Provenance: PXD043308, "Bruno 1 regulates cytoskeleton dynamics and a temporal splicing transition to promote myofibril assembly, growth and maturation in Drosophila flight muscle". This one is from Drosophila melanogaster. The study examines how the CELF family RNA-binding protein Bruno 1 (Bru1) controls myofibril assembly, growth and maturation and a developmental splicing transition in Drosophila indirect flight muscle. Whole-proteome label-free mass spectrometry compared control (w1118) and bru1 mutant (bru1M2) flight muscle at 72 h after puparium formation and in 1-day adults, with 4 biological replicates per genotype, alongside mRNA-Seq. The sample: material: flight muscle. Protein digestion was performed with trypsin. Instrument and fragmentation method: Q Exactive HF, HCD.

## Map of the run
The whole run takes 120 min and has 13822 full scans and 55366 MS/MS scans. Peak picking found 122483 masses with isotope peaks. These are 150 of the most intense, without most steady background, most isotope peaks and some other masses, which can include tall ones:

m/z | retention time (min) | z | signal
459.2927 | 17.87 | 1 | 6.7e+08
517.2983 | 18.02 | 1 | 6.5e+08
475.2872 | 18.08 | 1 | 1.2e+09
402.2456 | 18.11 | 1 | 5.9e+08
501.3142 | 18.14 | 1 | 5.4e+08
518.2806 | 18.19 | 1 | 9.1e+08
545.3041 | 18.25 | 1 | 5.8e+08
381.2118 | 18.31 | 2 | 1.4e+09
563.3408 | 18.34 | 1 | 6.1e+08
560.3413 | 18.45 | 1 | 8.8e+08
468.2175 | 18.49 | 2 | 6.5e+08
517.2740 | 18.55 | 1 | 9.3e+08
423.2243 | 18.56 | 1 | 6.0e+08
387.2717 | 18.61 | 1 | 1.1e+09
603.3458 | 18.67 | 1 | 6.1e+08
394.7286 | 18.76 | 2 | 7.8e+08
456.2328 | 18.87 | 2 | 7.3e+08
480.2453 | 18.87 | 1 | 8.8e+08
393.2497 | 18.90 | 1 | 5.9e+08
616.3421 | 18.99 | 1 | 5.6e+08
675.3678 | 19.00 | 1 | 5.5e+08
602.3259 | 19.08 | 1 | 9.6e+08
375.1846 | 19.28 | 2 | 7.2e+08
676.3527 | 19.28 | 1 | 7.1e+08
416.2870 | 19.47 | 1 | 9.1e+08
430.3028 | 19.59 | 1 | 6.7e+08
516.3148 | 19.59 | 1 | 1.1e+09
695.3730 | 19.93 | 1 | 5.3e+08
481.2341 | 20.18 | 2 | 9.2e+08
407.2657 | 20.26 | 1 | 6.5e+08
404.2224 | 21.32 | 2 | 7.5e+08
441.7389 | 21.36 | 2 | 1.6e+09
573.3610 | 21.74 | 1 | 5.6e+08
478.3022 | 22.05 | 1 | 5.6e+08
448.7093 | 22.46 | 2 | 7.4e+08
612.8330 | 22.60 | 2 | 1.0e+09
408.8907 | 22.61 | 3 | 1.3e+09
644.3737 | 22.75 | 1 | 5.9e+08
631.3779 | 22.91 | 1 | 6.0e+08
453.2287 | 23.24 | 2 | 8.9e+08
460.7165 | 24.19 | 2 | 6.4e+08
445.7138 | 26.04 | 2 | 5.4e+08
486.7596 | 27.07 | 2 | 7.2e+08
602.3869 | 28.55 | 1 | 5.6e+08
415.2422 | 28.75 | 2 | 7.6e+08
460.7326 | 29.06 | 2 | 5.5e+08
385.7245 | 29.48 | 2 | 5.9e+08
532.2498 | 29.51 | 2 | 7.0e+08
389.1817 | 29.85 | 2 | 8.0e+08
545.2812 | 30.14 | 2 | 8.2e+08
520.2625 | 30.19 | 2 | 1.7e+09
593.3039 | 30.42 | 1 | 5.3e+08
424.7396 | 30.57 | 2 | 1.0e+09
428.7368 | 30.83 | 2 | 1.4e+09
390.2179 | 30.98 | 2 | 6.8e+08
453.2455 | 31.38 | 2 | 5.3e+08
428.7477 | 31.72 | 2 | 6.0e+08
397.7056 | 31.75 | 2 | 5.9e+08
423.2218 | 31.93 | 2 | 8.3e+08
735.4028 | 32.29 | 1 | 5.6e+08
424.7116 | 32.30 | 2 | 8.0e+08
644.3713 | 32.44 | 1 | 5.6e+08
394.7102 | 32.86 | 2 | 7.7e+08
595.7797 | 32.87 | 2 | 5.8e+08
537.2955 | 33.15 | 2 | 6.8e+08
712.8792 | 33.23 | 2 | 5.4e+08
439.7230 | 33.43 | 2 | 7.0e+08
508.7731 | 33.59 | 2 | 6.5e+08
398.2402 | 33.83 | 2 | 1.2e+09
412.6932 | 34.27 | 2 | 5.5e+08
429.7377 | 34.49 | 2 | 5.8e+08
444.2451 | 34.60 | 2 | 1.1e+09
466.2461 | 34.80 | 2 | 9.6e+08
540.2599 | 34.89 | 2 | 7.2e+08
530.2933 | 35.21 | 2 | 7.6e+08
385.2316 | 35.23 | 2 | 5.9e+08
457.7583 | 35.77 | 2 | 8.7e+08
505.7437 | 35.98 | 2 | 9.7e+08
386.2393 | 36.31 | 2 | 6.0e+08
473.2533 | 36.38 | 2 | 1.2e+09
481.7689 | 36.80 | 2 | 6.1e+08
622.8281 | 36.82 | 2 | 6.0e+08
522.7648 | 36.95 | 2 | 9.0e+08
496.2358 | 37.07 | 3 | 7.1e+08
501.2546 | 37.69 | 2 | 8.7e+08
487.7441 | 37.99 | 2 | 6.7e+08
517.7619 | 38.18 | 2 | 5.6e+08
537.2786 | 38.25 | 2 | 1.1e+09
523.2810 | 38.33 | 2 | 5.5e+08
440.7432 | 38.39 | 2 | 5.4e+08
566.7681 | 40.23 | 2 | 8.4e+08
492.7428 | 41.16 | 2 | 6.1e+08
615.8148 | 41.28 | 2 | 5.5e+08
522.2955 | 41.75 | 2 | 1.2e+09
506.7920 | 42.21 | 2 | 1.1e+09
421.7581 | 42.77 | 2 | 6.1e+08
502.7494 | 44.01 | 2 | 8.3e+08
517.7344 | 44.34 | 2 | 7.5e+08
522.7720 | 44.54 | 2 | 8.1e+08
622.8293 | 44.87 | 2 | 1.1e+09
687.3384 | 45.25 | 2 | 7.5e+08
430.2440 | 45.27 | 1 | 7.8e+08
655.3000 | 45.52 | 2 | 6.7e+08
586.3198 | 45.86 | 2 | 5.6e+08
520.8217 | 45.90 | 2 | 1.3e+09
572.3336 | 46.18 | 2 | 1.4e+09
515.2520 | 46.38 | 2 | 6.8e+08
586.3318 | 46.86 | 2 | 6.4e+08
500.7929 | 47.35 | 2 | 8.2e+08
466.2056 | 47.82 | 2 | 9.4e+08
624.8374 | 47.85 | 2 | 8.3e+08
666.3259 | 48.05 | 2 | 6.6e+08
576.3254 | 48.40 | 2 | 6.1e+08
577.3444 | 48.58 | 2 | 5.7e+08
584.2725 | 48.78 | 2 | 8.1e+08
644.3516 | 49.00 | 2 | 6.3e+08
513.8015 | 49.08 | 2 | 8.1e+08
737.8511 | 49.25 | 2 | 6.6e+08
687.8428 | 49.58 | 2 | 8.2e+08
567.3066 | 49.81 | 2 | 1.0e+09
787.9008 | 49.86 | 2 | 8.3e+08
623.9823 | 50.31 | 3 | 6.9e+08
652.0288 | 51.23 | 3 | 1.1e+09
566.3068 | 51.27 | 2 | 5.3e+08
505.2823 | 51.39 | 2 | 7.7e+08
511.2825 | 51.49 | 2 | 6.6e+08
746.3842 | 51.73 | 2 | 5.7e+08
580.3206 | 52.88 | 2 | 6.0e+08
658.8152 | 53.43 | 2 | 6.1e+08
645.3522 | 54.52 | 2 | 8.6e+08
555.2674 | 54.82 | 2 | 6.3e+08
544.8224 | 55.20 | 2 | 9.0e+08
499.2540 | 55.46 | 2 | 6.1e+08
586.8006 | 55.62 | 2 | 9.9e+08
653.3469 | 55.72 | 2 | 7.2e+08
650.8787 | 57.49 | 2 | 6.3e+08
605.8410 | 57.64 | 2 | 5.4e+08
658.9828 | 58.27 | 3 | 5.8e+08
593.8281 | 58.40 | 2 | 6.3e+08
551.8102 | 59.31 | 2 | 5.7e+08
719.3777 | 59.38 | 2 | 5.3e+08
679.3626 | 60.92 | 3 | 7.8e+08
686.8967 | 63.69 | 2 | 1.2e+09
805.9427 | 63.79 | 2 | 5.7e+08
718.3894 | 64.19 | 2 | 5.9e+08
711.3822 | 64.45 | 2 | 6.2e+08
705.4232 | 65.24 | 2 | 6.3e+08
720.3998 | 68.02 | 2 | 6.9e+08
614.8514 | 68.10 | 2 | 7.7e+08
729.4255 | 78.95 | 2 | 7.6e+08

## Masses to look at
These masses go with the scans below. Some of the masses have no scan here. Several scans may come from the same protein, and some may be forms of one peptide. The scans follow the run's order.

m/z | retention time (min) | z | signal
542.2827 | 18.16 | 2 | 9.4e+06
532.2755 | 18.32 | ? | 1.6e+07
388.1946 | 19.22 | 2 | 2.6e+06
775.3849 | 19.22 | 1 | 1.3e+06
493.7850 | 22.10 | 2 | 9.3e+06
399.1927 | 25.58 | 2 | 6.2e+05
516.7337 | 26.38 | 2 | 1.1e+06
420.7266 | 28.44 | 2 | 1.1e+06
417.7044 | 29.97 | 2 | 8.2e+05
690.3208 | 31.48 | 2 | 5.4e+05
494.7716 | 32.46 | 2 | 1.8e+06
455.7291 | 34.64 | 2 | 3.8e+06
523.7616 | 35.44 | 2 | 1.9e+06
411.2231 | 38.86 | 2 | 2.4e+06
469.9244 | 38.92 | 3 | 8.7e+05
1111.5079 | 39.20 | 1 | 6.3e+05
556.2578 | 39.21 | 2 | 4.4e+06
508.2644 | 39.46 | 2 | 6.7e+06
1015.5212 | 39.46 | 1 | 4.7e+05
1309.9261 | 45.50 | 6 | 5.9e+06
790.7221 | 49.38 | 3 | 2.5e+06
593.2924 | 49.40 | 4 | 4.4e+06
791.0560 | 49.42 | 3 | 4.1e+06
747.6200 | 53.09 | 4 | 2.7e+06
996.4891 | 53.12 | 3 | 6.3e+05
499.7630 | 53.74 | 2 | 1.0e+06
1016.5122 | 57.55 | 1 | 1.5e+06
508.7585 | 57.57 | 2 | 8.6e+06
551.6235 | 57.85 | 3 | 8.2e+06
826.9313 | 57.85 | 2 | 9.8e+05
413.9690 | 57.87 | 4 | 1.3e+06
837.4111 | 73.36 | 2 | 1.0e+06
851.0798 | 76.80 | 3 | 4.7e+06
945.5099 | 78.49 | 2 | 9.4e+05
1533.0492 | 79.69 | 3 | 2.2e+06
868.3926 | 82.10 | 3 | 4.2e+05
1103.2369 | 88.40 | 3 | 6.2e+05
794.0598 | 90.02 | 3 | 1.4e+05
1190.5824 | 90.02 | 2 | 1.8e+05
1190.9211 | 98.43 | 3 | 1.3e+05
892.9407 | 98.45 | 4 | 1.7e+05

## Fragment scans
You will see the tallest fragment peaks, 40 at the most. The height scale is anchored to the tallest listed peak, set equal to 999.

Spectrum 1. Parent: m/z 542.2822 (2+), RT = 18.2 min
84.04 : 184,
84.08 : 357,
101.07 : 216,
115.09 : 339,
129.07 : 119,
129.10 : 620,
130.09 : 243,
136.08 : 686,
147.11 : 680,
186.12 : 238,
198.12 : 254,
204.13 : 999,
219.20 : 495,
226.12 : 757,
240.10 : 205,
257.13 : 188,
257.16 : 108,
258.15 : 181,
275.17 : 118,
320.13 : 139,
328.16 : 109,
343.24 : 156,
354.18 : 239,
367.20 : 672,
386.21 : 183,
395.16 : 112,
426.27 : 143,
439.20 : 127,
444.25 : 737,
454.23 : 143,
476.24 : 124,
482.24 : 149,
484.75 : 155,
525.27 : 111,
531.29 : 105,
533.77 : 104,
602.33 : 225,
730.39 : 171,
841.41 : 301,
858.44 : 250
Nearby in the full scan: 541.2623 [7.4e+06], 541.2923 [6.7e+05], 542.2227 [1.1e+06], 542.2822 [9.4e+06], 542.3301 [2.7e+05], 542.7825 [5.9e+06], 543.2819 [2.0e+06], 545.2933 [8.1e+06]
Match: PQQQAQQQK (confidence 99%)
Labelled peaks:
- 84.04: immonium Q-NH3
- 84.08: immonium K-NH3
- 101.07: immonium Q
- 129.10: y1-H2O
- 130.09: y1-NH3
- 147.11: y1
- 198.12: a2
- 226.12: b2
- 257.16: y2-H2O
- 258.15: y2-NH3
- 275.17: y2
- 328.16: QQA internal
- 354.18: b3
- 386.21: y3-NH3
- 482.24: b4
- 531.29: y4
- 533.77: prec-NH3++
- 602.33: y5
- 730.39: y6
- 841.41: y7-NH3
- 858.44: y7

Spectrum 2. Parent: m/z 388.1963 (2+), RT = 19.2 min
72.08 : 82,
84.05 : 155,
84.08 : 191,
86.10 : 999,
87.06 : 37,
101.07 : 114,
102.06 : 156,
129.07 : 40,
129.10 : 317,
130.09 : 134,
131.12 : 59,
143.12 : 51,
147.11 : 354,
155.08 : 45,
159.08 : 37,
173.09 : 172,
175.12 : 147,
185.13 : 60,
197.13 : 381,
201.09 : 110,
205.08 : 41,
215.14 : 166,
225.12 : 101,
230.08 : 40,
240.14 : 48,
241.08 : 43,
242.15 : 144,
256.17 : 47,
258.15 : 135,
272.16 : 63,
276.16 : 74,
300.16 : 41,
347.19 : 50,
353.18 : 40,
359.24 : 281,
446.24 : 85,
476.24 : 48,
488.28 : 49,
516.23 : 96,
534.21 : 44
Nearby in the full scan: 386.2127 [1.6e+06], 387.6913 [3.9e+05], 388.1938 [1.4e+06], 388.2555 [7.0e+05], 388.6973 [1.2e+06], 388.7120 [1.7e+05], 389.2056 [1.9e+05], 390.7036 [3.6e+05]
Match: LADEAEK (confidence 98%)
Labelled peaks:
- 84.05: immonium E-H2O
- 84.08: immonium K-NH3
- 86.10: immonium L/I
- 102.06: immonium E
- 129.10: y1-H2O
- 130.09: y1-NH3
- 147.11: y1
- 185.13: b2
- 258.15: y2-H2O
- 272.16: a3
- 276.16: y2
- 300.16: b3
- 347.19: y3
- 476.24: y4

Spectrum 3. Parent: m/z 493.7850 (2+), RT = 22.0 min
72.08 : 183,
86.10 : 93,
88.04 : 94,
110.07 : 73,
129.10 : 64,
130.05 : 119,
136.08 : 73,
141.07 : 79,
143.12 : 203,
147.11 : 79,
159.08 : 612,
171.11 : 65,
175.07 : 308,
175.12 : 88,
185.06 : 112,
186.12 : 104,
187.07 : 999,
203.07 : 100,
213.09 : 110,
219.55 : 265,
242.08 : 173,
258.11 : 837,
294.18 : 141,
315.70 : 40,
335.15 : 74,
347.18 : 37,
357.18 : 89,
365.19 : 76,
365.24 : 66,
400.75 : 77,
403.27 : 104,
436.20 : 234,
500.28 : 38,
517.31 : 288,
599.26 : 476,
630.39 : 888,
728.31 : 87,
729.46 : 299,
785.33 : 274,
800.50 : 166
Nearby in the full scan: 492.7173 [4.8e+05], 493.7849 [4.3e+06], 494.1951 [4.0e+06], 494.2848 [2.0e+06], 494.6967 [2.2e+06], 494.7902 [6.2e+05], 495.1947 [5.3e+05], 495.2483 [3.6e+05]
Match: DAAVLNK(cam)AK (confidence 70%)
Labelled peaks:
- 72.08: immonium V
- 86.10: immonium L/I
- 88.04: a1
- 129.10: y1-H2O
- 143.12: AV-CO internal
- 147.11: y1
- 159.08: a2
- 171.11: AV internal
- 187.07: b2
- 258.11: b3
- 315.70: y5++
- 357.18: b4
- 365.24: y6++
- 400.75: y7++
- 403.27: y3
- 500.28: y4-NH3
- 517.31: y4
- 630.39: y5
- 729.46: y6
- 800.50: y7

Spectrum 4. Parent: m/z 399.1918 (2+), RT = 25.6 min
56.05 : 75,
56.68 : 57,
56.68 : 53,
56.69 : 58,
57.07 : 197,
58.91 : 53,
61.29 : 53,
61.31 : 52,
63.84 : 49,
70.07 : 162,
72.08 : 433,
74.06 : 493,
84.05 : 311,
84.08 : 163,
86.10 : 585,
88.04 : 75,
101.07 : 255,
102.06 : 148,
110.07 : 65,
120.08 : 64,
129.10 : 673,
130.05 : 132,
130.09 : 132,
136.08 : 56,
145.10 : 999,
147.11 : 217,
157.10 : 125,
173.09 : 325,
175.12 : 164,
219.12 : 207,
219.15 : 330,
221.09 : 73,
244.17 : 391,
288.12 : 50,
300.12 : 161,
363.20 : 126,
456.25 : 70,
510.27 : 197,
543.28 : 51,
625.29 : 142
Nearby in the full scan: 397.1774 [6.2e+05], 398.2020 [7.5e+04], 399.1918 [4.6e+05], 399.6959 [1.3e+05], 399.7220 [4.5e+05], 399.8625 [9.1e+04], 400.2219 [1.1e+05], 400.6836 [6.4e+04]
Match: TADFTSR (confidence 98%)
Labelled peaks:
- 74.06: a1
- 88.04: immonium D
- 120.08: immonium F
- 145.10: a2
- 173.09: b2
- 175.12: y1
- 288.12: b3
- 363.20: y3
- 510.27: y4
- 625.29: y5

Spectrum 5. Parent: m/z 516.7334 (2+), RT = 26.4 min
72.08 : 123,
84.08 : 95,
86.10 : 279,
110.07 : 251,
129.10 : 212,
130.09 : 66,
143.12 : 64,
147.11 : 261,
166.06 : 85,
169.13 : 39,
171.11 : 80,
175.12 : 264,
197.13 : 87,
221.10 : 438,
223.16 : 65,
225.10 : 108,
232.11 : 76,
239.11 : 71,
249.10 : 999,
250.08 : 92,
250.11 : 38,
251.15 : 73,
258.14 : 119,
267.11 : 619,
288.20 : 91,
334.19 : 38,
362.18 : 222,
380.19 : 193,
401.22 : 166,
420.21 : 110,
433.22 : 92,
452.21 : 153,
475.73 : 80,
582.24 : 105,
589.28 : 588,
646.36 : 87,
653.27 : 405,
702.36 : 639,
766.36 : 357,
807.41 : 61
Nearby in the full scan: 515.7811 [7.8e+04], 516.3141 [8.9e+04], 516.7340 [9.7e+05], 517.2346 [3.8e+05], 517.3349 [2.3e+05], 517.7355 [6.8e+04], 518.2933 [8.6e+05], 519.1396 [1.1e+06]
Match: EHLAMM(ox)ER (confidence 65%); alternatively EHLAM(ox)MER (confidence 35%)
The fragments leave the site open.
Labelled peaks for the leading candidate:
- 86.10: immonium L/I
- 110.07: immonium H
- 175.12: y1
- 223.16: HL-CO internal
- 239.11: a2
- 249.10: b2-H2O
- 251.15: HL internal
- 267.11: b2
- 362.18: b3-H2O
- 380.19: b3
- 433.22: b4-H2O
- 452.21: y7++
- 582.24: y4
- 589.28: y5-CH4SO
- 653.27: y5
- 702.36: y6-CH4SO
- 766.36: y6

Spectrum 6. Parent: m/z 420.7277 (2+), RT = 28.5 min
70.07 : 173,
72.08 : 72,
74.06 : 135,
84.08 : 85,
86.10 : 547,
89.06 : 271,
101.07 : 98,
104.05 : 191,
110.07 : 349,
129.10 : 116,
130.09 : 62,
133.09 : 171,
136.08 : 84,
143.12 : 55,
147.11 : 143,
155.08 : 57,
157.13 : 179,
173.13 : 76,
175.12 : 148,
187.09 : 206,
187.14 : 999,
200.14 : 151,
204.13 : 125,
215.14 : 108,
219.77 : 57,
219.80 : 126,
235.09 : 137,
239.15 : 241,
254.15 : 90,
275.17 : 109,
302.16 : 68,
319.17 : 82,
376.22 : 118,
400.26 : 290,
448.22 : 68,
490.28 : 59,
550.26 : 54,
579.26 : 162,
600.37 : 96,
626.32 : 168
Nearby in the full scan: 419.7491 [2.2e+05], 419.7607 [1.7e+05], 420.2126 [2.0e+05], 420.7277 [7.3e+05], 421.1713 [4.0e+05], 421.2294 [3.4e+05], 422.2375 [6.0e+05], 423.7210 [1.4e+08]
Match: TISYTAGK (confidence 99%)
Labelled peaks:
- 74.06: a1
- 84.08: immonium K-NH3
- 86.10: immonium L/I
- 129.10: y1-H2O
- 130.09: y1-NH3
- 136.08: immonium Y
- 147.11: y1
- 187.14: a2
- 204.13: y2
- 215.14: b2
- 275.17: y3
- 376.22: y4
- 626.32: y6

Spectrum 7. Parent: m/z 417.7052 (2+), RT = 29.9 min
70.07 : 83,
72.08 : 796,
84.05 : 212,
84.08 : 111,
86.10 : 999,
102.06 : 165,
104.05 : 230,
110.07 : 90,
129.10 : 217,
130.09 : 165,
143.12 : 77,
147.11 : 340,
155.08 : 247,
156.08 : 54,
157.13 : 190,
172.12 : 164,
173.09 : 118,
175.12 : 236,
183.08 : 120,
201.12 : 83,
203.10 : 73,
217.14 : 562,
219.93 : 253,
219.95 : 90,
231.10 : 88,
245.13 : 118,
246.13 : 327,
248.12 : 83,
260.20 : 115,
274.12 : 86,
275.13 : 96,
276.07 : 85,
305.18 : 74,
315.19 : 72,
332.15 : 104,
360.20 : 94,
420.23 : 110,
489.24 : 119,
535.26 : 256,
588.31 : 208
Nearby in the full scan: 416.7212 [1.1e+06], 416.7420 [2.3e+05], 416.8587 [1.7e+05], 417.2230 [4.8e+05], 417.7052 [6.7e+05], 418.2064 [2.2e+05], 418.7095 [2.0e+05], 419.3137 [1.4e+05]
Match: EAVDC(cam)LK (confidence 95%)
Labelled peaks:
- 72.08: immonium V
- 84.05: immonium E-H2O
- 84.08: immonium K-NH3
- 86.10: immonium L/I
- 102.06: a1
- 129.10: y1-H2O
- 130.09: y1-NH3
- 147.11: y1
- 173.09: a2
- 183.08: b2-H2O
- 246.13: C(cam)L-CO internal
- 260.20: y2
- 274.12: C(cam)L internal
- 276.07: DC(cam) internal
- 420.23: y3
- 535.26: y4

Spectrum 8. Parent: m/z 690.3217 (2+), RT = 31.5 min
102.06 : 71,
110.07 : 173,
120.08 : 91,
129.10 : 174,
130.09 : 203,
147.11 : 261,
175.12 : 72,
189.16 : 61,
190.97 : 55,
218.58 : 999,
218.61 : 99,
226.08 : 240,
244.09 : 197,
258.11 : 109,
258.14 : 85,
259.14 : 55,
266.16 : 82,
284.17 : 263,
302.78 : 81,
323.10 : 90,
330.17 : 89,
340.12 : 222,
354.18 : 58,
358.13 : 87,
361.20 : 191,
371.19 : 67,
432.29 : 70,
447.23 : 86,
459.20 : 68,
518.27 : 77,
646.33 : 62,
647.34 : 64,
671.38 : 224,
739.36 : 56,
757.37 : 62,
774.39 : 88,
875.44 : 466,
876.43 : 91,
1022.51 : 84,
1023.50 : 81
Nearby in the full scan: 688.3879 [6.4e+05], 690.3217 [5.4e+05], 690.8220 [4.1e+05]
Match: ENNFTQQAYHK (confidence 99%)
Labelled peaks:
- 102.06: a1
- 110.07: immonium H
- 120.08: immonium F
- 129.10: y1-H2O
- 130.09: y1-NH3
- 147.11: y1
- 226.08: b2-H2O
- 244.09: b2
- 266.16: y2-H2O
- 284.17: y2
- 340.12: b3-H2O
- 358.13: b3
- 447.23: y3
- 518.27: y4
- 646.33: y5
- 757.37: y6-NH3
- 774.39: y6
- 875.44: y7
- 1022.51: y8

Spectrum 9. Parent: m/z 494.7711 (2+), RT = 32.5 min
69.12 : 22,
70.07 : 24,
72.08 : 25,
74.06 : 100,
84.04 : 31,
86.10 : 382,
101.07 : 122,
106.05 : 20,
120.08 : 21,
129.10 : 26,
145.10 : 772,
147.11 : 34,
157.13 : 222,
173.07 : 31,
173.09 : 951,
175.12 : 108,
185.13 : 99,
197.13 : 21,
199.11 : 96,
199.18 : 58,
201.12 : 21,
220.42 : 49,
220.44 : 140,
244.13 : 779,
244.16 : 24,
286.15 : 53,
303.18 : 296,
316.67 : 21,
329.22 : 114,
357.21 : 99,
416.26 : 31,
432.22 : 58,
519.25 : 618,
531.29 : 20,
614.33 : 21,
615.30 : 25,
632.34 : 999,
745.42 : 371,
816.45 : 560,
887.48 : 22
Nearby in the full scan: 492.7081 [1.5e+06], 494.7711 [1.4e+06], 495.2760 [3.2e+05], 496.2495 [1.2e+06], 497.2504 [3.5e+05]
Match: TAAIISEQR (confidence 90%)
Labelled peaks:
- 74.06: a1
- 84.04: immonium E-H2O
- 86.10: immonium L/I
- 101.07: immonium Q
- 145.10: a2
- 157.13: AI-CO internal
- 173.09: b2
- 175.12: y1
- 185.13: AI internal
- 201.12: IS internal
- 244.13: b3
- 286.15: y2-NH3
- 303.18: y2
- 316.67: y5++
- 329.22: a4
- 357.21: b4
- 432.22: y3
- 519.25: y4
- 614.33: y5-H2O
- 615.30: y5-NH3
- 632.34: y5
- 745.42: y6
- 816.45: y7

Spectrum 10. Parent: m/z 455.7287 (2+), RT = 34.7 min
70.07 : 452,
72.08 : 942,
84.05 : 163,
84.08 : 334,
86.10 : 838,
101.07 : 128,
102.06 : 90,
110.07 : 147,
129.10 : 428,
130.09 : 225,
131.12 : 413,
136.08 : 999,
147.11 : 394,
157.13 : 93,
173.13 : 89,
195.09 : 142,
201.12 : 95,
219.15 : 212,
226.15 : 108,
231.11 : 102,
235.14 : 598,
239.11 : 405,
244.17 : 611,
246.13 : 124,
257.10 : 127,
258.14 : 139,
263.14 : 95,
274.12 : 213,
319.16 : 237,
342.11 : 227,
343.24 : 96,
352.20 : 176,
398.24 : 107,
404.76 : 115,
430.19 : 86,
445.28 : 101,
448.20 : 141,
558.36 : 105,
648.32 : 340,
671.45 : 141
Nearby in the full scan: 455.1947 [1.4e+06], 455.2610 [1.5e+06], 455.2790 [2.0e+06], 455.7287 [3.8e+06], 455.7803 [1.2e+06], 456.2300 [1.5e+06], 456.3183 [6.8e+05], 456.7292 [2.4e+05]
Match: VYSLEGDK (confidence 99%)
Labelled peaks:
- 72.08: immonium V
- 84.05: immonium E-H2O
- 84.08: immonium K-NH3
- 86.10: immonium L/I
- 102.06: immonium E
- 129.10: y1-H2O
- 130.09: y1-NH3
- 136.08: immonium Y
- 147.11: y1
- 173.13: SL-CO internal
- 201.12: SL internal
- 235.14: a2
- 263.14: b2
- 319.16: y3
- 430.19: y4-H2O
- 448.20: y4
- 648.32: y6

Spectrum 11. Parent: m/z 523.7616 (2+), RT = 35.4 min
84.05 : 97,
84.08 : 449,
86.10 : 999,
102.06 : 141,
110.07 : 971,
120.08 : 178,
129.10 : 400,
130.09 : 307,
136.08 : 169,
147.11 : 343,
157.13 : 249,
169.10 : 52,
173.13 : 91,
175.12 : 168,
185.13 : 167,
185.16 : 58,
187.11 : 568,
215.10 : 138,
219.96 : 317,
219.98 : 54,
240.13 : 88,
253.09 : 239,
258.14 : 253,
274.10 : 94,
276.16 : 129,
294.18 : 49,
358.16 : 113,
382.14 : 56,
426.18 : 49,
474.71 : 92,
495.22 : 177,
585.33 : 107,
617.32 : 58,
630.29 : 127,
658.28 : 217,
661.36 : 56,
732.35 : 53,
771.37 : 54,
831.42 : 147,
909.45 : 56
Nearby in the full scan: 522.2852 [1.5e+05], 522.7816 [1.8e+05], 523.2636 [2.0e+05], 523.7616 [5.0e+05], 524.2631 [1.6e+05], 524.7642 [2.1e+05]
Match: HDELYLEK (confidence 99%)
Labelled peaks:
- 84.05: immonium E-H2O
- 84.08: immonium K-NH3
- 86.10: immonium L/I
- 102.06: immonium E
- 110.07: immonium H
- 129.10: y1-H2O
- 130.09: y1-NH3
- 136.08: immonium Y
- 147.11: y1
- 253.09: b2
- 258.14: y2-H2O
- 276.16: y2
- 358.16: DEL internal
- 382.14: b3
- 495.22: b4
- 630.29: a5
- 658.28: b5
- 771.37: b6
- 909.45: y7

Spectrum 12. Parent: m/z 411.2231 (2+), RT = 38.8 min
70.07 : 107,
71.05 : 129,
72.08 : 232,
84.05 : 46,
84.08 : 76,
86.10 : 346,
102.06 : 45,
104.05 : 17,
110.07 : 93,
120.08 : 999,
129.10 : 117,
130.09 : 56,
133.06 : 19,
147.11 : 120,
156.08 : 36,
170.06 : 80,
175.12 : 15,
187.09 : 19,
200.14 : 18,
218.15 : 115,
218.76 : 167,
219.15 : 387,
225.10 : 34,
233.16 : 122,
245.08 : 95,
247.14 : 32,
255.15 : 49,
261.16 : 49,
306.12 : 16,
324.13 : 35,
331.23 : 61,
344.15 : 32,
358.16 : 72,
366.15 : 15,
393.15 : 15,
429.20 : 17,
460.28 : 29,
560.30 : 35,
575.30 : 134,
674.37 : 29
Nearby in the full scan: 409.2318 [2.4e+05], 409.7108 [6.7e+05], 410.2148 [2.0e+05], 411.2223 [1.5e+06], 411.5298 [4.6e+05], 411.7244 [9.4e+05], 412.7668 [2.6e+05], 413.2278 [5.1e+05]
Match: FVDELAK (confidence 99%)
Labelled peaks:
- 72.08: immonium V
- 84.05: immonium E-H2O
- 84.08: immonium K-NH3
- 86.10: immonium L/I
- 102.06: immonium E
- 120.08: immonium F
- 129.10: y1-H2O
- 130.09: y1-NH3
- 147.11: y1
- 200.14: y2-H2O
- 218.15: y2
- 219.15: a2
- 245.08: DE internal
- 247.14: b2
- 331.23: y3
- 344.15: VDE internal
- 358.16: DEL internal
- 429.20: DELA internal
- 460.28: y4
- 575.30: y5
- 674.37: y6

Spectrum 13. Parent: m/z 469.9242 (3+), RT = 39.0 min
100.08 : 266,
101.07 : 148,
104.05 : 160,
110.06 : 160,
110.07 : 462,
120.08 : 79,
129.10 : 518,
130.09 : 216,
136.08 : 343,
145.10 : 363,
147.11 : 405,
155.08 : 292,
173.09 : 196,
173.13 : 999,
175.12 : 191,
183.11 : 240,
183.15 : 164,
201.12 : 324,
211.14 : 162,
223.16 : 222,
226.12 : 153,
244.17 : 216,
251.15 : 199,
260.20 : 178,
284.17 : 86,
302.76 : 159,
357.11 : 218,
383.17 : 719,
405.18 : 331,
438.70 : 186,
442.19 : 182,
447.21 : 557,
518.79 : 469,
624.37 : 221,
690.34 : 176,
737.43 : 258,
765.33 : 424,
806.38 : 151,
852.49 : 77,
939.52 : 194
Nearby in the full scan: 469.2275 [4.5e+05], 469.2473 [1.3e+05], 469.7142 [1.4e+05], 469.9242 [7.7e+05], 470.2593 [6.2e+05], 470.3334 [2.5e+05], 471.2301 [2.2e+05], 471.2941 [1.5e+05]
Match: ATAGAPSEVVQLHK (confidence 99%)
Labelled peaks:
- 101.07: immonium Q
- 110.07: immonium H
- 129.10: y1-H2O
- 130.09: y1-NH3
- 145.10: a2
- 147.11: y1
- 155.08: b2-H2O
- 173.09: b2
- 226.12: b3-H2O
- 284.17: y2
- 518.79: y9++
- 852.49: y7
- 939.52: y8

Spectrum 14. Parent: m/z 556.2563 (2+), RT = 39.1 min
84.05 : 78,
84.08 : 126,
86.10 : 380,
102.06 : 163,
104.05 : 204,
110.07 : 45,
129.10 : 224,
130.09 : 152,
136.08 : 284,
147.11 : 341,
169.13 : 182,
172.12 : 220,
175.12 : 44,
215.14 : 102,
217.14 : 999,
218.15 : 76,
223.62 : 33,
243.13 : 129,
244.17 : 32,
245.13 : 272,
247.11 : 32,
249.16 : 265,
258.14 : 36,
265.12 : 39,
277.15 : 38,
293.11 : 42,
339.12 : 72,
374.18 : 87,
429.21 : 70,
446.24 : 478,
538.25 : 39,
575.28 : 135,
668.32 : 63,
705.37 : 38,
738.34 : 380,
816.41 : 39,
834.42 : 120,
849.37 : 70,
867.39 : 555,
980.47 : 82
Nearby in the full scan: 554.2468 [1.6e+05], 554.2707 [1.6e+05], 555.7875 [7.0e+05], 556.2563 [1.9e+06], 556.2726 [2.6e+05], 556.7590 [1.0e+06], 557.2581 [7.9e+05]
Match: MLEYEPSSR (confidence 99%)
Labelled peaks:
- 84.05: immonium E-H2O
- 86.10: immonium L/I
- 102.06: immonium E
- 104.05: immonium M
- 136.08: immonium Y
- 175.12: y1
- 215.14: LE-CO internal
- 217.14: a2
- 223.62: y4++
- 243.13: LE internal
- 245.13: b2
- 265.12: EY-CO internal
- 293.11: EY internal
- 374.18: b3
- 429.21: y4-NH3
- 446.24: y4
- 575.28: y5
- 738.34: y6
- 849.37: y7-H2O
- 867.39: y7
- 980.47: y8

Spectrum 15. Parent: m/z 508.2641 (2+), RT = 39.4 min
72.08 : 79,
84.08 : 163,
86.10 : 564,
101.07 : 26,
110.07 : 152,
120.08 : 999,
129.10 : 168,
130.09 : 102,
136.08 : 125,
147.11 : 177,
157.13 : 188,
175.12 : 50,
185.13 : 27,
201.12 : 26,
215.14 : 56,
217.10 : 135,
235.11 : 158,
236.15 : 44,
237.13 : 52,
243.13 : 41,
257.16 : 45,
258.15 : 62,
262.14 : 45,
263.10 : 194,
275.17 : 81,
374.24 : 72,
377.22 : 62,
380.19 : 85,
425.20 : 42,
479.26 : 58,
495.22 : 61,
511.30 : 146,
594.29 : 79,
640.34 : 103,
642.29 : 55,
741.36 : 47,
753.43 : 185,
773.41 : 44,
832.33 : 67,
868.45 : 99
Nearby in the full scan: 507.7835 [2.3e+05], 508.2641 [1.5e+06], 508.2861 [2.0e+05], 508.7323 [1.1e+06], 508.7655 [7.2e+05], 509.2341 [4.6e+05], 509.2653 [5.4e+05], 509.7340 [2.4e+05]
Match: FDLEHVQK (confidence 99%)
Labelled peaks:
- 72.08: immonium V
- 84.08: immonium K-NH3
- 86.10: immonium L/I
- 101.07: immonium Q
- 110.07: immonium H
- 120.08: immonium F
- 129.10: y1-H2O
- 130.09: y1-NH3
- 147.11: y1
- 215.14: LE-CO internal
- 235.11: a2
- 237.13: HV internal
- 243.13: LE internal
- 257.16: y2-H2O
- 258.15: y2-NH3
- 263.10: b2
- 275.17: y2
- 374.24: y3
- 377.22: y6++
- 380.19: LEH internal
- 479.26: LEHV internal
- 495.22: DLEH internal
- 511.30: y4
- 640.34: y5
- 642.29: b5
- 741.36: b6
- 753.43: y6
- 868.45: y7

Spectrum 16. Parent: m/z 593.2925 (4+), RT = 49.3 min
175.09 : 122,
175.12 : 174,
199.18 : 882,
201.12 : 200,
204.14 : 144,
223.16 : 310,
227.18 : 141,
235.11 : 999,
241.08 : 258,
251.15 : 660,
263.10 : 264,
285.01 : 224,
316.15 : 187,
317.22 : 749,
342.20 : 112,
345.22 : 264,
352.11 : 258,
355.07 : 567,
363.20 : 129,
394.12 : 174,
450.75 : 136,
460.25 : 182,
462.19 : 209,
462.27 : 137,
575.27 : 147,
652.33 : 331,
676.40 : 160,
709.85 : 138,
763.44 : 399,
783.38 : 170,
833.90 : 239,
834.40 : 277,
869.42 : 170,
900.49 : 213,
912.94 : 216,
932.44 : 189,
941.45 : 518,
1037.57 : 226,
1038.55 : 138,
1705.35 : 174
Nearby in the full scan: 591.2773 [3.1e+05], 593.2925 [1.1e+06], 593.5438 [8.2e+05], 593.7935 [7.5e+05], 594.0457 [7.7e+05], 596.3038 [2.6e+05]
Match: LIDFGSATFDHEHHSTIVSTR (confidence 99%)
Labelled peaks:
- 175.12: y1
- 199.18: a2
- 227.18: b2
- 235.11: DF-CO internal
- 263.10: DF internal
- 342.20: b3
- 363.20: y3
- 450.75: y8++
- 462.27: y4
- 652.33: y11++
- 676.40: y6
- 709.85: y12++
- 763.44: y7
- 783.38: y13++
- 833.90: y14++
- 834.40: y14++ M+1
- 869.42: y15++
- 900.49: y8
- 912.94: y16++
- 932.44: y17-H2O++
- 941.45: y17++
- 1037.57: y9

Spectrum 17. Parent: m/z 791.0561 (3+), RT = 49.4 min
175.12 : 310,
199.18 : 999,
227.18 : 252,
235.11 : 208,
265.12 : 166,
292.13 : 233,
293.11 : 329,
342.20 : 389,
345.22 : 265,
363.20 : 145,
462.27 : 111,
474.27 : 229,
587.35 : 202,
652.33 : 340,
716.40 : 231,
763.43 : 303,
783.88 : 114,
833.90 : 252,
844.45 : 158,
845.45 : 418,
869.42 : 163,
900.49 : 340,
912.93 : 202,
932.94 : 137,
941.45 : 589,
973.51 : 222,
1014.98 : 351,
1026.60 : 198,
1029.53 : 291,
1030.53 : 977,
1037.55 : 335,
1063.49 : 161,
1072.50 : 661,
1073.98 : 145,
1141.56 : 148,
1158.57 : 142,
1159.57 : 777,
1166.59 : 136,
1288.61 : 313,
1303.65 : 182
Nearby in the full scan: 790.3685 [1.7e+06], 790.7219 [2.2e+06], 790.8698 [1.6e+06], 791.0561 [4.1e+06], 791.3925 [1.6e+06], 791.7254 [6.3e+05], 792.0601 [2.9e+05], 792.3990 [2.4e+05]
Match: LIDFGSATFDHEHHSTIVSTR as its M+1 isotope (confidence 99%)
Labelled peaks:
- 175.12: y1
- 199.18: a2
- 227.18: b2
- 292.13: FGS internal
- 342.20: b3
- 363.20: y3
- 462.27: y4
- 652.33: y11++
- 763.43: y7
- 833.90: y14++
- 869.42: y15++
- 900.49: y8
- 912.93: y16++
- 932.94: y17-NH3++
- 941.45: y17++
- 1014.98: y18++
- 1037.55: y9
- 1063.49: y19-H2O++
- 1072.50: y19++
- 1166.59: y10
- 1303.65: y11

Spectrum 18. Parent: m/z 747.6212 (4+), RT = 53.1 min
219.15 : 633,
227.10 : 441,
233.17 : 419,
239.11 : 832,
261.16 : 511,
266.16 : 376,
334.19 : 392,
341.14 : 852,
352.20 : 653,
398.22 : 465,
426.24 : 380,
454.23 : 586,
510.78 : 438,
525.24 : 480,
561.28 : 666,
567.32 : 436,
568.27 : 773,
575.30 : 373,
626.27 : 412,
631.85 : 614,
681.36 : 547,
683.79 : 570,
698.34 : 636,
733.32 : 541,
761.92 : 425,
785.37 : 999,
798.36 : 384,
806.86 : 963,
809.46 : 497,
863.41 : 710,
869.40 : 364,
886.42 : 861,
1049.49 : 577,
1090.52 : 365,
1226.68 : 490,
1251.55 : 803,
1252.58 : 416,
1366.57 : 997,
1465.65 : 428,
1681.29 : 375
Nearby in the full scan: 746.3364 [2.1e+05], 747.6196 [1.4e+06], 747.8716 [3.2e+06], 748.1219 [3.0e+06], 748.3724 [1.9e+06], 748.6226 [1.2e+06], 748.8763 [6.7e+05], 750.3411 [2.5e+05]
Match: LTHTDLKPENILFVDSDYTSHYNHK (confidence 99%)
Labelled peaks:
- 227.10: PE internal
- 233.17: LF-CO internal
- 239.11: TH internal
- 261.16: LF internal
- 266.16: y2-H2O
- 334.19: b3-H2O
- 341.14: PEN internal
- 352.20: b3
- 398.22: y3
- 454.23: PENI internal
- 525.24: y8++
- 561.28: y4
- 567.32: PENIL internal
- 568.27: b5
- 575.30: b10++
- 626.27: y10++
- 631.85: b11++
- 681.36: b6
- 683.79: y11++
- 698.34: y5
- 733.32: y12++
- 761.92: b13++
- 785.37: y6
- 798.36: y13-NH3++
- 806.86: y13++
- 809.46: b7
- 863.41: y14++
- 869.40: y7-NH3
- 886.42: y7
- 1049.49: y8
- 1251.55: y10
- 1366.57: y11
- 1465.65: y12

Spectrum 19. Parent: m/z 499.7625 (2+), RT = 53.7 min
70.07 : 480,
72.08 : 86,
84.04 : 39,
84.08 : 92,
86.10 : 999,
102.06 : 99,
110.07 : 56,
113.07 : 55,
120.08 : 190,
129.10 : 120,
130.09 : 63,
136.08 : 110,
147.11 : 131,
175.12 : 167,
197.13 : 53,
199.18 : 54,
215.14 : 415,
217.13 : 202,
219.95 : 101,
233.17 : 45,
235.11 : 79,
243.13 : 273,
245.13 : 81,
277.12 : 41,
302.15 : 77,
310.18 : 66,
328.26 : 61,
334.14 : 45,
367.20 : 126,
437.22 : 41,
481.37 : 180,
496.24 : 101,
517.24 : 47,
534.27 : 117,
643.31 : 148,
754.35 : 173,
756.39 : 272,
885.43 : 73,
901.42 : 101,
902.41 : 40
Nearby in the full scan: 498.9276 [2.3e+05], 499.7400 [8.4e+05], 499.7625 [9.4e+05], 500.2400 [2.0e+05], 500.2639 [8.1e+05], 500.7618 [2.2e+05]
Match: LELFEGYK (confidence 99%)
Labelled peaks:
- 84.04: immonium E-H2O
- 84.08: immonium K-NH3
- 86.10: immonium L/I
- 102.06: immonium E
- 120.08: immonium F
- 129.10: y1-H2O
- 130.09: y1-NH3
- 136.08: immonium Y
- 147.11: y1
- 215.14: a2
- 243.13: b2
- 277.12: FE internal
- 310.18: y2
- 334.14: FEG internal
- 367.20: y3
- 496.24: y4
- 643.31: y5
- 756.39: y6
- 885.43: y7

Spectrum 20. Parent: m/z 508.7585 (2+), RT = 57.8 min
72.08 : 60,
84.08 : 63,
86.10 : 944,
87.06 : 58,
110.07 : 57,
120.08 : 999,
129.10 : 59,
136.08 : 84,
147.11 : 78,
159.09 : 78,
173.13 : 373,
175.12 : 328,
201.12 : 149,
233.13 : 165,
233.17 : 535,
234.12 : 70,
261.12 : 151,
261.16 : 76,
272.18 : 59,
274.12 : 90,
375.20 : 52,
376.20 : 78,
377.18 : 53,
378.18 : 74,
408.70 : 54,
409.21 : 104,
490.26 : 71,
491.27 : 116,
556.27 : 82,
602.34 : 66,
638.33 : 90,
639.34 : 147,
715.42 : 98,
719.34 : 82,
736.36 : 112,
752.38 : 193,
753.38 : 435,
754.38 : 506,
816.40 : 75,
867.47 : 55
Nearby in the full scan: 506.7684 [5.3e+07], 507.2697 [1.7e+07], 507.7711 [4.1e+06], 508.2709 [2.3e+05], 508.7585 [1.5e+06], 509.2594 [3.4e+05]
Match: SIPYFFDK (confidence 99%)
Labelled peaks:
- 84.08: immonium K-NH3
- 86.10: immonium L/I
- 120.08: immonium F
- 129.10: y1-H2O
- 136.08: immonium Y
- 147.11: y1
- 173.13: a2
- 201.12: b2
- 233.13: PY-CO internal
- 261.12: PY internal
- 408.70: y6++
- 409.21: y3
- 556.27: y4
- 719.34: y5
- 816.40: y6

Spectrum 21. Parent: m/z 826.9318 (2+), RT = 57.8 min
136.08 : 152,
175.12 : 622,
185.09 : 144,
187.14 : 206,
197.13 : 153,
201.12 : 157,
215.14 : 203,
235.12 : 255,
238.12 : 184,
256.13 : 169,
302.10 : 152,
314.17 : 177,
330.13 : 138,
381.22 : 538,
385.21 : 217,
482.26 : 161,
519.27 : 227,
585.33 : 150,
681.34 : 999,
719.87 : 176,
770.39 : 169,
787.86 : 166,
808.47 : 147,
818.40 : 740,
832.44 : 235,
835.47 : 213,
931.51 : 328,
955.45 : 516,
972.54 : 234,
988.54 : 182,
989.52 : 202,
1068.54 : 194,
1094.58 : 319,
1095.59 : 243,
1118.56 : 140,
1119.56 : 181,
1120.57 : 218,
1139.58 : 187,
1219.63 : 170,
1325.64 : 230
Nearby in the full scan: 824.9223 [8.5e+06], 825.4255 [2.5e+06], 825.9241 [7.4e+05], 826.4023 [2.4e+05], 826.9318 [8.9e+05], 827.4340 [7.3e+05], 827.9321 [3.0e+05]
Match: ITLGEALHHPFFDR (confidence 99%)
Labelled peaks:
- 175.12: y1
- 187.14: a2
- 197.13: b2-H2O
- 215.14: b2
- 235.12: HP internal
- 314.17: EAL internal
- 585.33: b6
- 681.34: y5
- 719.87: y12++
- 770.39: y13++
- 818.40: y6
- 835.47: b8
- 955.45: y7
- 972.54: b9
- 1068.54: y8
- 1139.58: y9
- 1325.64: y11

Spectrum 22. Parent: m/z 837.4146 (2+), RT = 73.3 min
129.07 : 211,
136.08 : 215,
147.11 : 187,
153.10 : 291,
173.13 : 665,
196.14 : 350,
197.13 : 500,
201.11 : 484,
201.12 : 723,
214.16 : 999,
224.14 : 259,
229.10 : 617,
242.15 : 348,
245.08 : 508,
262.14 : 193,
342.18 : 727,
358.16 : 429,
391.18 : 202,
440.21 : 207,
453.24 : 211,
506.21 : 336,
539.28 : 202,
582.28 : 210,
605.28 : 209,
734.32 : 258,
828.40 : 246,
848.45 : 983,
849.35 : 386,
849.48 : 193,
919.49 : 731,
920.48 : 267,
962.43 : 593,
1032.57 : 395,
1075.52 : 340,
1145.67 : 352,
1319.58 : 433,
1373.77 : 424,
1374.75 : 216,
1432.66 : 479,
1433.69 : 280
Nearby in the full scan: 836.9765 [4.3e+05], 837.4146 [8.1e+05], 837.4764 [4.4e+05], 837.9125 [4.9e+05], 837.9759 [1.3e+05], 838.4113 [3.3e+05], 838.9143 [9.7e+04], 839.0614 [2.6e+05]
Match: QILDELIDEVDEDK (confidence 99%)
Labelled peaks:
- 147.11: y1
- 214.16: a2
- 224.14: b2-H2O
- 242.15: b2
- 262.14: y2
- 358.16: LDE internal
- 391.18: y3
- 453.24: b4-NH3
- 506.21: y4
- 582.28: b5-NH3
- 605.28: y5
- 734.32: y6
- 828.40: prec-H2O++
- 849.35: y7
- 962.43: y8
- 1075.52: y9
- 1319.58: y11
- 1432.66: y12

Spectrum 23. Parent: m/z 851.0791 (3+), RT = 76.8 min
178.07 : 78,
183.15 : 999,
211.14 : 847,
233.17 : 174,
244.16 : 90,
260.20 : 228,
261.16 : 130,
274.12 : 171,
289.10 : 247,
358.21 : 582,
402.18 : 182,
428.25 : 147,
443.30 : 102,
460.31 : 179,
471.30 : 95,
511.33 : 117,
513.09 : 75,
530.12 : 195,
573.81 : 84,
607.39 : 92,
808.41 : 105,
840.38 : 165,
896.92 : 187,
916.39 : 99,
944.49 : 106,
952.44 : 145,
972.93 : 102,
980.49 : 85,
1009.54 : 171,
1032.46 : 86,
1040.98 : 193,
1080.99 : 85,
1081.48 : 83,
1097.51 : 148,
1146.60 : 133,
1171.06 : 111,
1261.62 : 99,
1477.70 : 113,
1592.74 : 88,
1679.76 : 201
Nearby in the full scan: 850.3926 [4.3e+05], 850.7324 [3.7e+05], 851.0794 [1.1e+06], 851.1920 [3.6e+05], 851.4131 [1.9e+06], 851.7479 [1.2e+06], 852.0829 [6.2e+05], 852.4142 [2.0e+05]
Match: PLFLC(cam)QLSDSEDHC(cam)ELFSLIK (confidence 99%)
Labelled peaks:
- 183.15: a2
- 211.14: b2
- 233.17: LF-CO internal
- 260.20: y2
- 261.16: LF internal
- 274.12: LC(cam) internal
- 289.10: C(cam)Q internal
- 358.21: b3
- 402.18: LC(cam)Q internal
- 443.30: a4
- 460.31: y4
- 471.30: b4
- 573.81: y9++
- 607.39: y5
- 840.38: y14++
- 896.92: y15++
- 916.39: b15++
- 952.44: y16-NH3++
- 972.93: b16++
- 1009.54: y8
- 1032.46: y17-NH3++
- 1040.98: y17++
- 1080.99: b18-H2O++
- 1081.48: b18-NH3++
- 1097.51: y18++
- 1146.60: y9
- 1171.06: y19++
- 1261.62: y10
- 1477.70: y12
- 1592.74: y13
- 1679.76: y14

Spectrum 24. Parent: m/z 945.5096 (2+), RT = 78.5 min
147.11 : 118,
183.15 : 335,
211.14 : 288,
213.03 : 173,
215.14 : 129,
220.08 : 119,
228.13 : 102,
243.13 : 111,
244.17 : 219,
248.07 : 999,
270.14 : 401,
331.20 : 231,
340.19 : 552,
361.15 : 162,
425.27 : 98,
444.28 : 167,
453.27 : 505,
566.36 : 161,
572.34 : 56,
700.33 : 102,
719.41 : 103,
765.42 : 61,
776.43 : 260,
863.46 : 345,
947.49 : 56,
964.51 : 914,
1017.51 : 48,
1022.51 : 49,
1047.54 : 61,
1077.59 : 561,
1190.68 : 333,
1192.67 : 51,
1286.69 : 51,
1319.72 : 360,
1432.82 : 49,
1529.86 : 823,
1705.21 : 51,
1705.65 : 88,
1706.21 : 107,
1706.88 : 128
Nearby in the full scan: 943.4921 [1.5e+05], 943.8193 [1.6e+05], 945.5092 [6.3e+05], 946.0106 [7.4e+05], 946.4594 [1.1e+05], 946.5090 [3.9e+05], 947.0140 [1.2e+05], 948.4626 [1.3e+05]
Match: SC(cam)IPLELITSGFQLSPK (confidence 99%)
Labelled peaks:
- 147.11: y1
- 183.15: IP-CO internal
- 211.14: IP internal
- 215.14: IT internal
- 220.08: a2
- 243.13: LE internal
- 244.17: y2
- 248.07: b2
- 331.20: y3
- 340.19: PLE internal
- 361.15: b3
- 444.28: y4
- 453.27: IPLE internal
- 566.36: PLELI internal
- 572.34: y5
- 700.33: b6
- 719.41: y6
- 776.43: y7
- 863.46: y8
- 964.51: y9
- 1077.59: y10
- 1190.68: y11
- 1319.72: y12
- 1529.86: y14

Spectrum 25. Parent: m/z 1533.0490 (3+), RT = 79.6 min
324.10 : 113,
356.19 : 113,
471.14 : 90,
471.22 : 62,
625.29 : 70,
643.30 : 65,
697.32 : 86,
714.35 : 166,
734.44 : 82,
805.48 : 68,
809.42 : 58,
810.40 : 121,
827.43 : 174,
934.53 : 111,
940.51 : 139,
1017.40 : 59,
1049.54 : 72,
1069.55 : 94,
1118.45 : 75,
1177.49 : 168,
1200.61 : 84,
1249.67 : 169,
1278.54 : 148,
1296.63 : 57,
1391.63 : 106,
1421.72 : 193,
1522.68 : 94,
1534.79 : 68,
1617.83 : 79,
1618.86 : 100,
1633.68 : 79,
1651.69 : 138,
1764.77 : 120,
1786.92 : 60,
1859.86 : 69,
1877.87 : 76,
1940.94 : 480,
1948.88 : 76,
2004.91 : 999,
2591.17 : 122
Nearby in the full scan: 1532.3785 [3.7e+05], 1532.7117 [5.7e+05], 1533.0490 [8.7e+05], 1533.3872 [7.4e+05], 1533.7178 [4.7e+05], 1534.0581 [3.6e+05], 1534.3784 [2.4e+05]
Match: unassigned

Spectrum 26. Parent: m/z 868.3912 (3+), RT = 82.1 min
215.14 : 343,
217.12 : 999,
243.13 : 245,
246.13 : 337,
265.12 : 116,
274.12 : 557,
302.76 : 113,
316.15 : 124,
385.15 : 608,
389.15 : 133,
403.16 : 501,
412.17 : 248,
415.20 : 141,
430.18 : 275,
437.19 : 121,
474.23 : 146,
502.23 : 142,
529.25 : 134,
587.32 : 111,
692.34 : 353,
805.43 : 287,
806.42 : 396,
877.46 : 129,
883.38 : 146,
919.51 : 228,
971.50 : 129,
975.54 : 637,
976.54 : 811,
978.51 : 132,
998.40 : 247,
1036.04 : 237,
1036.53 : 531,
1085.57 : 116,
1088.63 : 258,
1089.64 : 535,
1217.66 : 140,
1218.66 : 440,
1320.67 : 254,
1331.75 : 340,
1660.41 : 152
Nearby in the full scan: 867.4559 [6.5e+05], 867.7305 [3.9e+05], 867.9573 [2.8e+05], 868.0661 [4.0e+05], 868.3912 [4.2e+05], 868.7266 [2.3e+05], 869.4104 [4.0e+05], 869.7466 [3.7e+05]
Match: no peptide assigned

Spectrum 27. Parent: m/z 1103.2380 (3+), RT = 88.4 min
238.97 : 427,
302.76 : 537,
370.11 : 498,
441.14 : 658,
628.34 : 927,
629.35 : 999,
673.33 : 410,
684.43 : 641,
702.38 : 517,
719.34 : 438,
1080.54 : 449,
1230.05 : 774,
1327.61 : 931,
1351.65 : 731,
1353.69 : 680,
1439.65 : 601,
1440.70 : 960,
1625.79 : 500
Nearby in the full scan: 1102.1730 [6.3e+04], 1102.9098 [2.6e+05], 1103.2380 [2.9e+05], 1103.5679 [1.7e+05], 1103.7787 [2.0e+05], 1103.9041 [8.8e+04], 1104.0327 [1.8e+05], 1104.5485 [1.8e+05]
Match: unknown

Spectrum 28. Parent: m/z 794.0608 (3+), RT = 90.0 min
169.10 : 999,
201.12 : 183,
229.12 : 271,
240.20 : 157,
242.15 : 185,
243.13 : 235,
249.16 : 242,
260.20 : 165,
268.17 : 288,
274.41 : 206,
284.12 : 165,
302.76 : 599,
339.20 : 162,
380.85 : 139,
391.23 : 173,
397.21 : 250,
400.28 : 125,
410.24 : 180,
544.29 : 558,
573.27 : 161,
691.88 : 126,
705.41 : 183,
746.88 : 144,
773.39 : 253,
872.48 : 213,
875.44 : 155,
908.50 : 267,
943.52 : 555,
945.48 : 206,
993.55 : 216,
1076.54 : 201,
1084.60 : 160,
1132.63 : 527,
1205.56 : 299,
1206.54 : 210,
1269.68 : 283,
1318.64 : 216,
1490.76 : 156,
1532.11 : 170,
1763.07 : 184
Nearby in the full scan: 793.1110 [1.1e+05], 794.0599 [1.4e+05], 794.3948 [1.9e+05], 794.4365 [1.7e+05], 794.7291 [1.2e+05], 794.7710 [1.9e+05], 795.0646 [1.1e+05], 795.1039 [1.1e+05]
Match: ADIWSFGITAIEMATGTAPYHK (confidence 90%)
Labelled peaks:
- 544.29: y4
- 573.27: b5
- 773.39: y7
- 945.48: y9
- 1205.56: y11
- 1318.64: y12
- 1490.76: y14

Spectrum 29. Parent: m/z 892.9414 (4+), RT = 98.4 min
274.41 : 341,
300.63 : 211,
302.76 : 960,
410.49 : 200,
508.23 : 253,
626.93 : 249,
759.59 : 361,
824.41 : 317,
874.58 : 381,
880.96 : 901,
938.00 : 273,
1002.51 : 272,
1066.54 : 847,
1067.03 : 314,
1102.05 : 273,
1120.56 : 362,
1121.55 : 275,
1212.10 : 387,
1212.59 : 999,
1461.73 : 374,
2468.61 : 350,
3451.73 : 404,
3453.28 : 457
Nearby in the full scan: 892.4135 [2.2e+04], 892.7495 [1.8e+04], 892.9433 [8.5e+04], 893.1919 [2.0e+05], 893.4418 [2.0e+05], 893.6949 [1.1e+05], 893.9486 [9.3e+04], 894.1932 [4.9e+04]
Match: EVQQNFAESLGYAEEIIWDLLSHEQHDVLR (confidence 60%)
Labelled peaks:
- 824.41: y13++
- 880.96: y14++
- 1066.54: y17++
- 1102.05: y18++
- 1120.56: y9
- 1212.10: y20++
- 1461.73: y12

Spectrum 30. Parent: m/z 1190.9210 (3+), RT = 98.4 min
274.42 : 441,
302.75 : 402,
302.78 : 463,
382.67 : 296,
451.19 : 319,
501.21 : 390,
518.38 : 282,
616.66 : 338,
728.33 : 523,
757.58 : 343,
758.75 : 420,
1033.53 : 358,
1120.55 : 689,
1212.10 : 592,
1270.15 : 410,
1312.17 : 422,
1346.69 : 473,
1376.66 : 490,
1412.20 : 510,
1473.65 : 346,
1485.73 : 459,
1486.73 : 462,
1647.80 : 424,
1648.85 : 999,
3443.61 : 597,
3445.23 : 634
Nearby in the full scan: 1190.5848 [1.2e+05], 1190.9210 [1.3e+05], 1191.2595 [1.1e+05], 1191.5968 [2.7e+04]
Match: EVQQNFAESLGYAEEIIWDLLSHEQHDVLR as its M+2 isotope (confidence 90%)
Labelled peaks:
- 728.33: b6-H2O
- 1033.53: y8
- 1120.55: y9
- 1212.10: y20++
- 1312.17: y22++
- 1346.69: y11
- 1376.66: y23++
- 1412.20: y24++
- 1485.73: y25++
- 1647.80: y13

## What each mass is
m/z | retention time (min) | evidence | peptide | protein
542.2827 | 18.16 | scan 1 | PQQQAQQQK | eEF1gamma
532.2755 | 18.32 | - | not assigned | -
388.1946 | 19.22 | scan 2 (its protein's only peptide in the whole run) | LADEAEK | SmydA-9 (rests on one peptide)
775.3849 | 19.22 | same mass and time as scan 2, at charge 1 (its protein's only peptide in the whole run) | LADEAEK | SmydA-9 (rests on one peptide)
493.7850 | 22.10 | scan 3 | DAAVLNK(cam)AK (uncertain) | wupA (or a close relative), if the peptide is right
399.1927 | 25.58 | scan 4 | TADFTSR | larp
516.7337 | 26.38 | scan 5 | EHLAMM(ox)ER (site uncertain) | Doa (or a close relative)
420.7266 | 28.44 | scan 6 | TISYTAGK | Cpr100A
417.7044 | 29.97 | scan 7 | EAVDC(cam)LK | Cyp9f2
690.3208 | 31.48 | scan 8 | ENNFTQQAYHK | larp
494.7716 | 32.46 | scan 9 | TAAIISEQR | Cpr100A
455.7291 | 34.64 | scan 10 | VYSLEGDK | wupA
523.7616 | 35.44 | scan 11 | HDELYLEK | CG10616
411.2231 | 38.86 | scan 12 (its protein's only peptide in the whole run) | FVDELAK | Cds (rests on one peptide)
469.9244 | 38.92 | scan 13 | ATAGAPSEVVQLHK | Cand1
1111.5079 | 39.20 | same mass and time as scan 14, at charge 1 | MLEYEPSSR | Doa (or a close relative)
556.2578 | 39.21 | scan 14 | MLEYEPSSR | Doa (or a close relative)
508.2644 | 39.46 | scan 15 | FDLEHVQK | wupA
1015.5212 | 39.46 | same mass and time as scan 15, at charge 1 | FDLEHVQK | wupA
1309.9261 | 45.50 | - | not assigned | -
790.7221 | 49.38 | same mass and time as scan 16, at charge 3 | LIDFGSATFDHEHHSTIVSTR | Doa (or a close relative)
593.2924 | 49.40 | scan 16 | LIDFGSATFDHEHHSTIVSTR | Doa (or a close relative)
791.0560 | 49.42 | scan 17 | LIDFGSATFDHEHHSTIVSTR as its M+1 isotope | Doa (or a close relative)
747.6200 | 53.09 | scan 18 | LTHTDLKPENILFVDSDYTSHYNHK | Doa (or a close relative)
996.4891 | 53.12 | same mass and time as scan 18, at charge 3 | LTHTDLKPENILFVDSDYTSHYNHK | Doa (or a close relative)
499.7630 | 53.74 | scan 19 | LELFEGYK | larp
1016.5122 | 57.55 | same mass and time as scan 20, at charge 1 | SIPYFFDK | eEF1gamma
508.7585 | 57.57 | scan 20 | SIPYFFDK | eEF1gamma
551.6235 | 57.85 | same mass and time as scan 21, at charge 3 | ITLGEALHHPFFDR | Doa (or a close relative)
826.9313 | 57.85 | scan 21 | ITLGEALHHPFFDR | Doa (or a close relative)
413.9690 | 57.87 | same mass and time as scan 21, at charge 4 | ITLGEALHHPFFDR | Doa (or a close relative)
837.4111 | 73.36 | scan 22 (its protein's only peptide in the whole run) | QILDELIDEVDEDK | TpnC47D (rests on one peptide)
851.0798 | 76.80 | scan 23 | PLFLC(cam)QLSDSEDHC(cam)ELFSLIK | Doa (or a close relative)
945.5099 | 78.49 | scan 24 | SC(cam)IPLELITSGFQLSPK | Cyp9f2
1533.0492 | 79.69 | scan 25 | not assigned | -
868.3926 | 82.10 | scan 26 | not assigned | -
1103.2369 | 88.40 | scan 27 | not assigned | -
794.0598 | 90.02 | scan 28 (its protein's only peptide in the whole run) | ADIWSFGITAIEMATGTAPYHK | fray (rests on one peptide)
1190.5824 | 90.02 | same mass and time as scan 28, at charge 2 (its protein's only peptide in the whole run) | ADIWSFGITAIEMATGTAPYHK | fray (rests on one peptide)
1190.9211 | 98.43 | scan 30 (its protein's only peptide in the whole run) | EVQQNFAESLGYAEEIIWDLLSHEQHDVLR as its M+2 isotope | pst (rests on one peptide)
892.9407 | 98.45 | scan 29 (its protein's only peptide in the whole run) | EVQQNFAESLGYAEEIIWDLLSHEQHDVLR (uncertain) | pst, if the peptide is right (rests on one peptide)

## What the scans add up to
- Scans 1 and 20: 2 peptides of Elongation factor 1-gamma (eEF1gamma, Q9NJH0). These scans cover residues 229-237 and 301-308 of its 431 residues.
- Scans 4, 8 and 19: 3 peptides of La-related protein 1 (larp, Q9VAW5). These scans cover residues 793-800, 1154-1160 and 1339-1349 of its 1673 residues.
- Scans 5, 14, 16, 17, 18, 21 and 23: 6 peptides of Isoform P of Serine/threonine-protein kinase Doa (Doa, P49762-4). These scans cover residues 1814-1838, 1853-1873, 1916-1923, 1970-1990 and 1992-2014 of its 2045 residues. Each could also come from a close relative.
- Scans 6 and 9: 2 peptides of Cuticular protein 100A (Cpr100A, Q9VA32). These scans cover residues 25-33 and 78-85 of its 241 residues.
- Scans 7 and 24: 2 peptides of Probable cytochrome P450 9f2 (Cyp9f2, Q9VG82). These scans cover residues 163-169 and 489-505 of its 516 residues.
- Scans 10 and 15: 2 peptides of Isoform 7 of Troponin I (wupA, P36188-8). These scans cover residues 103-118 of its 199 residues. Scan 3 may belong here too.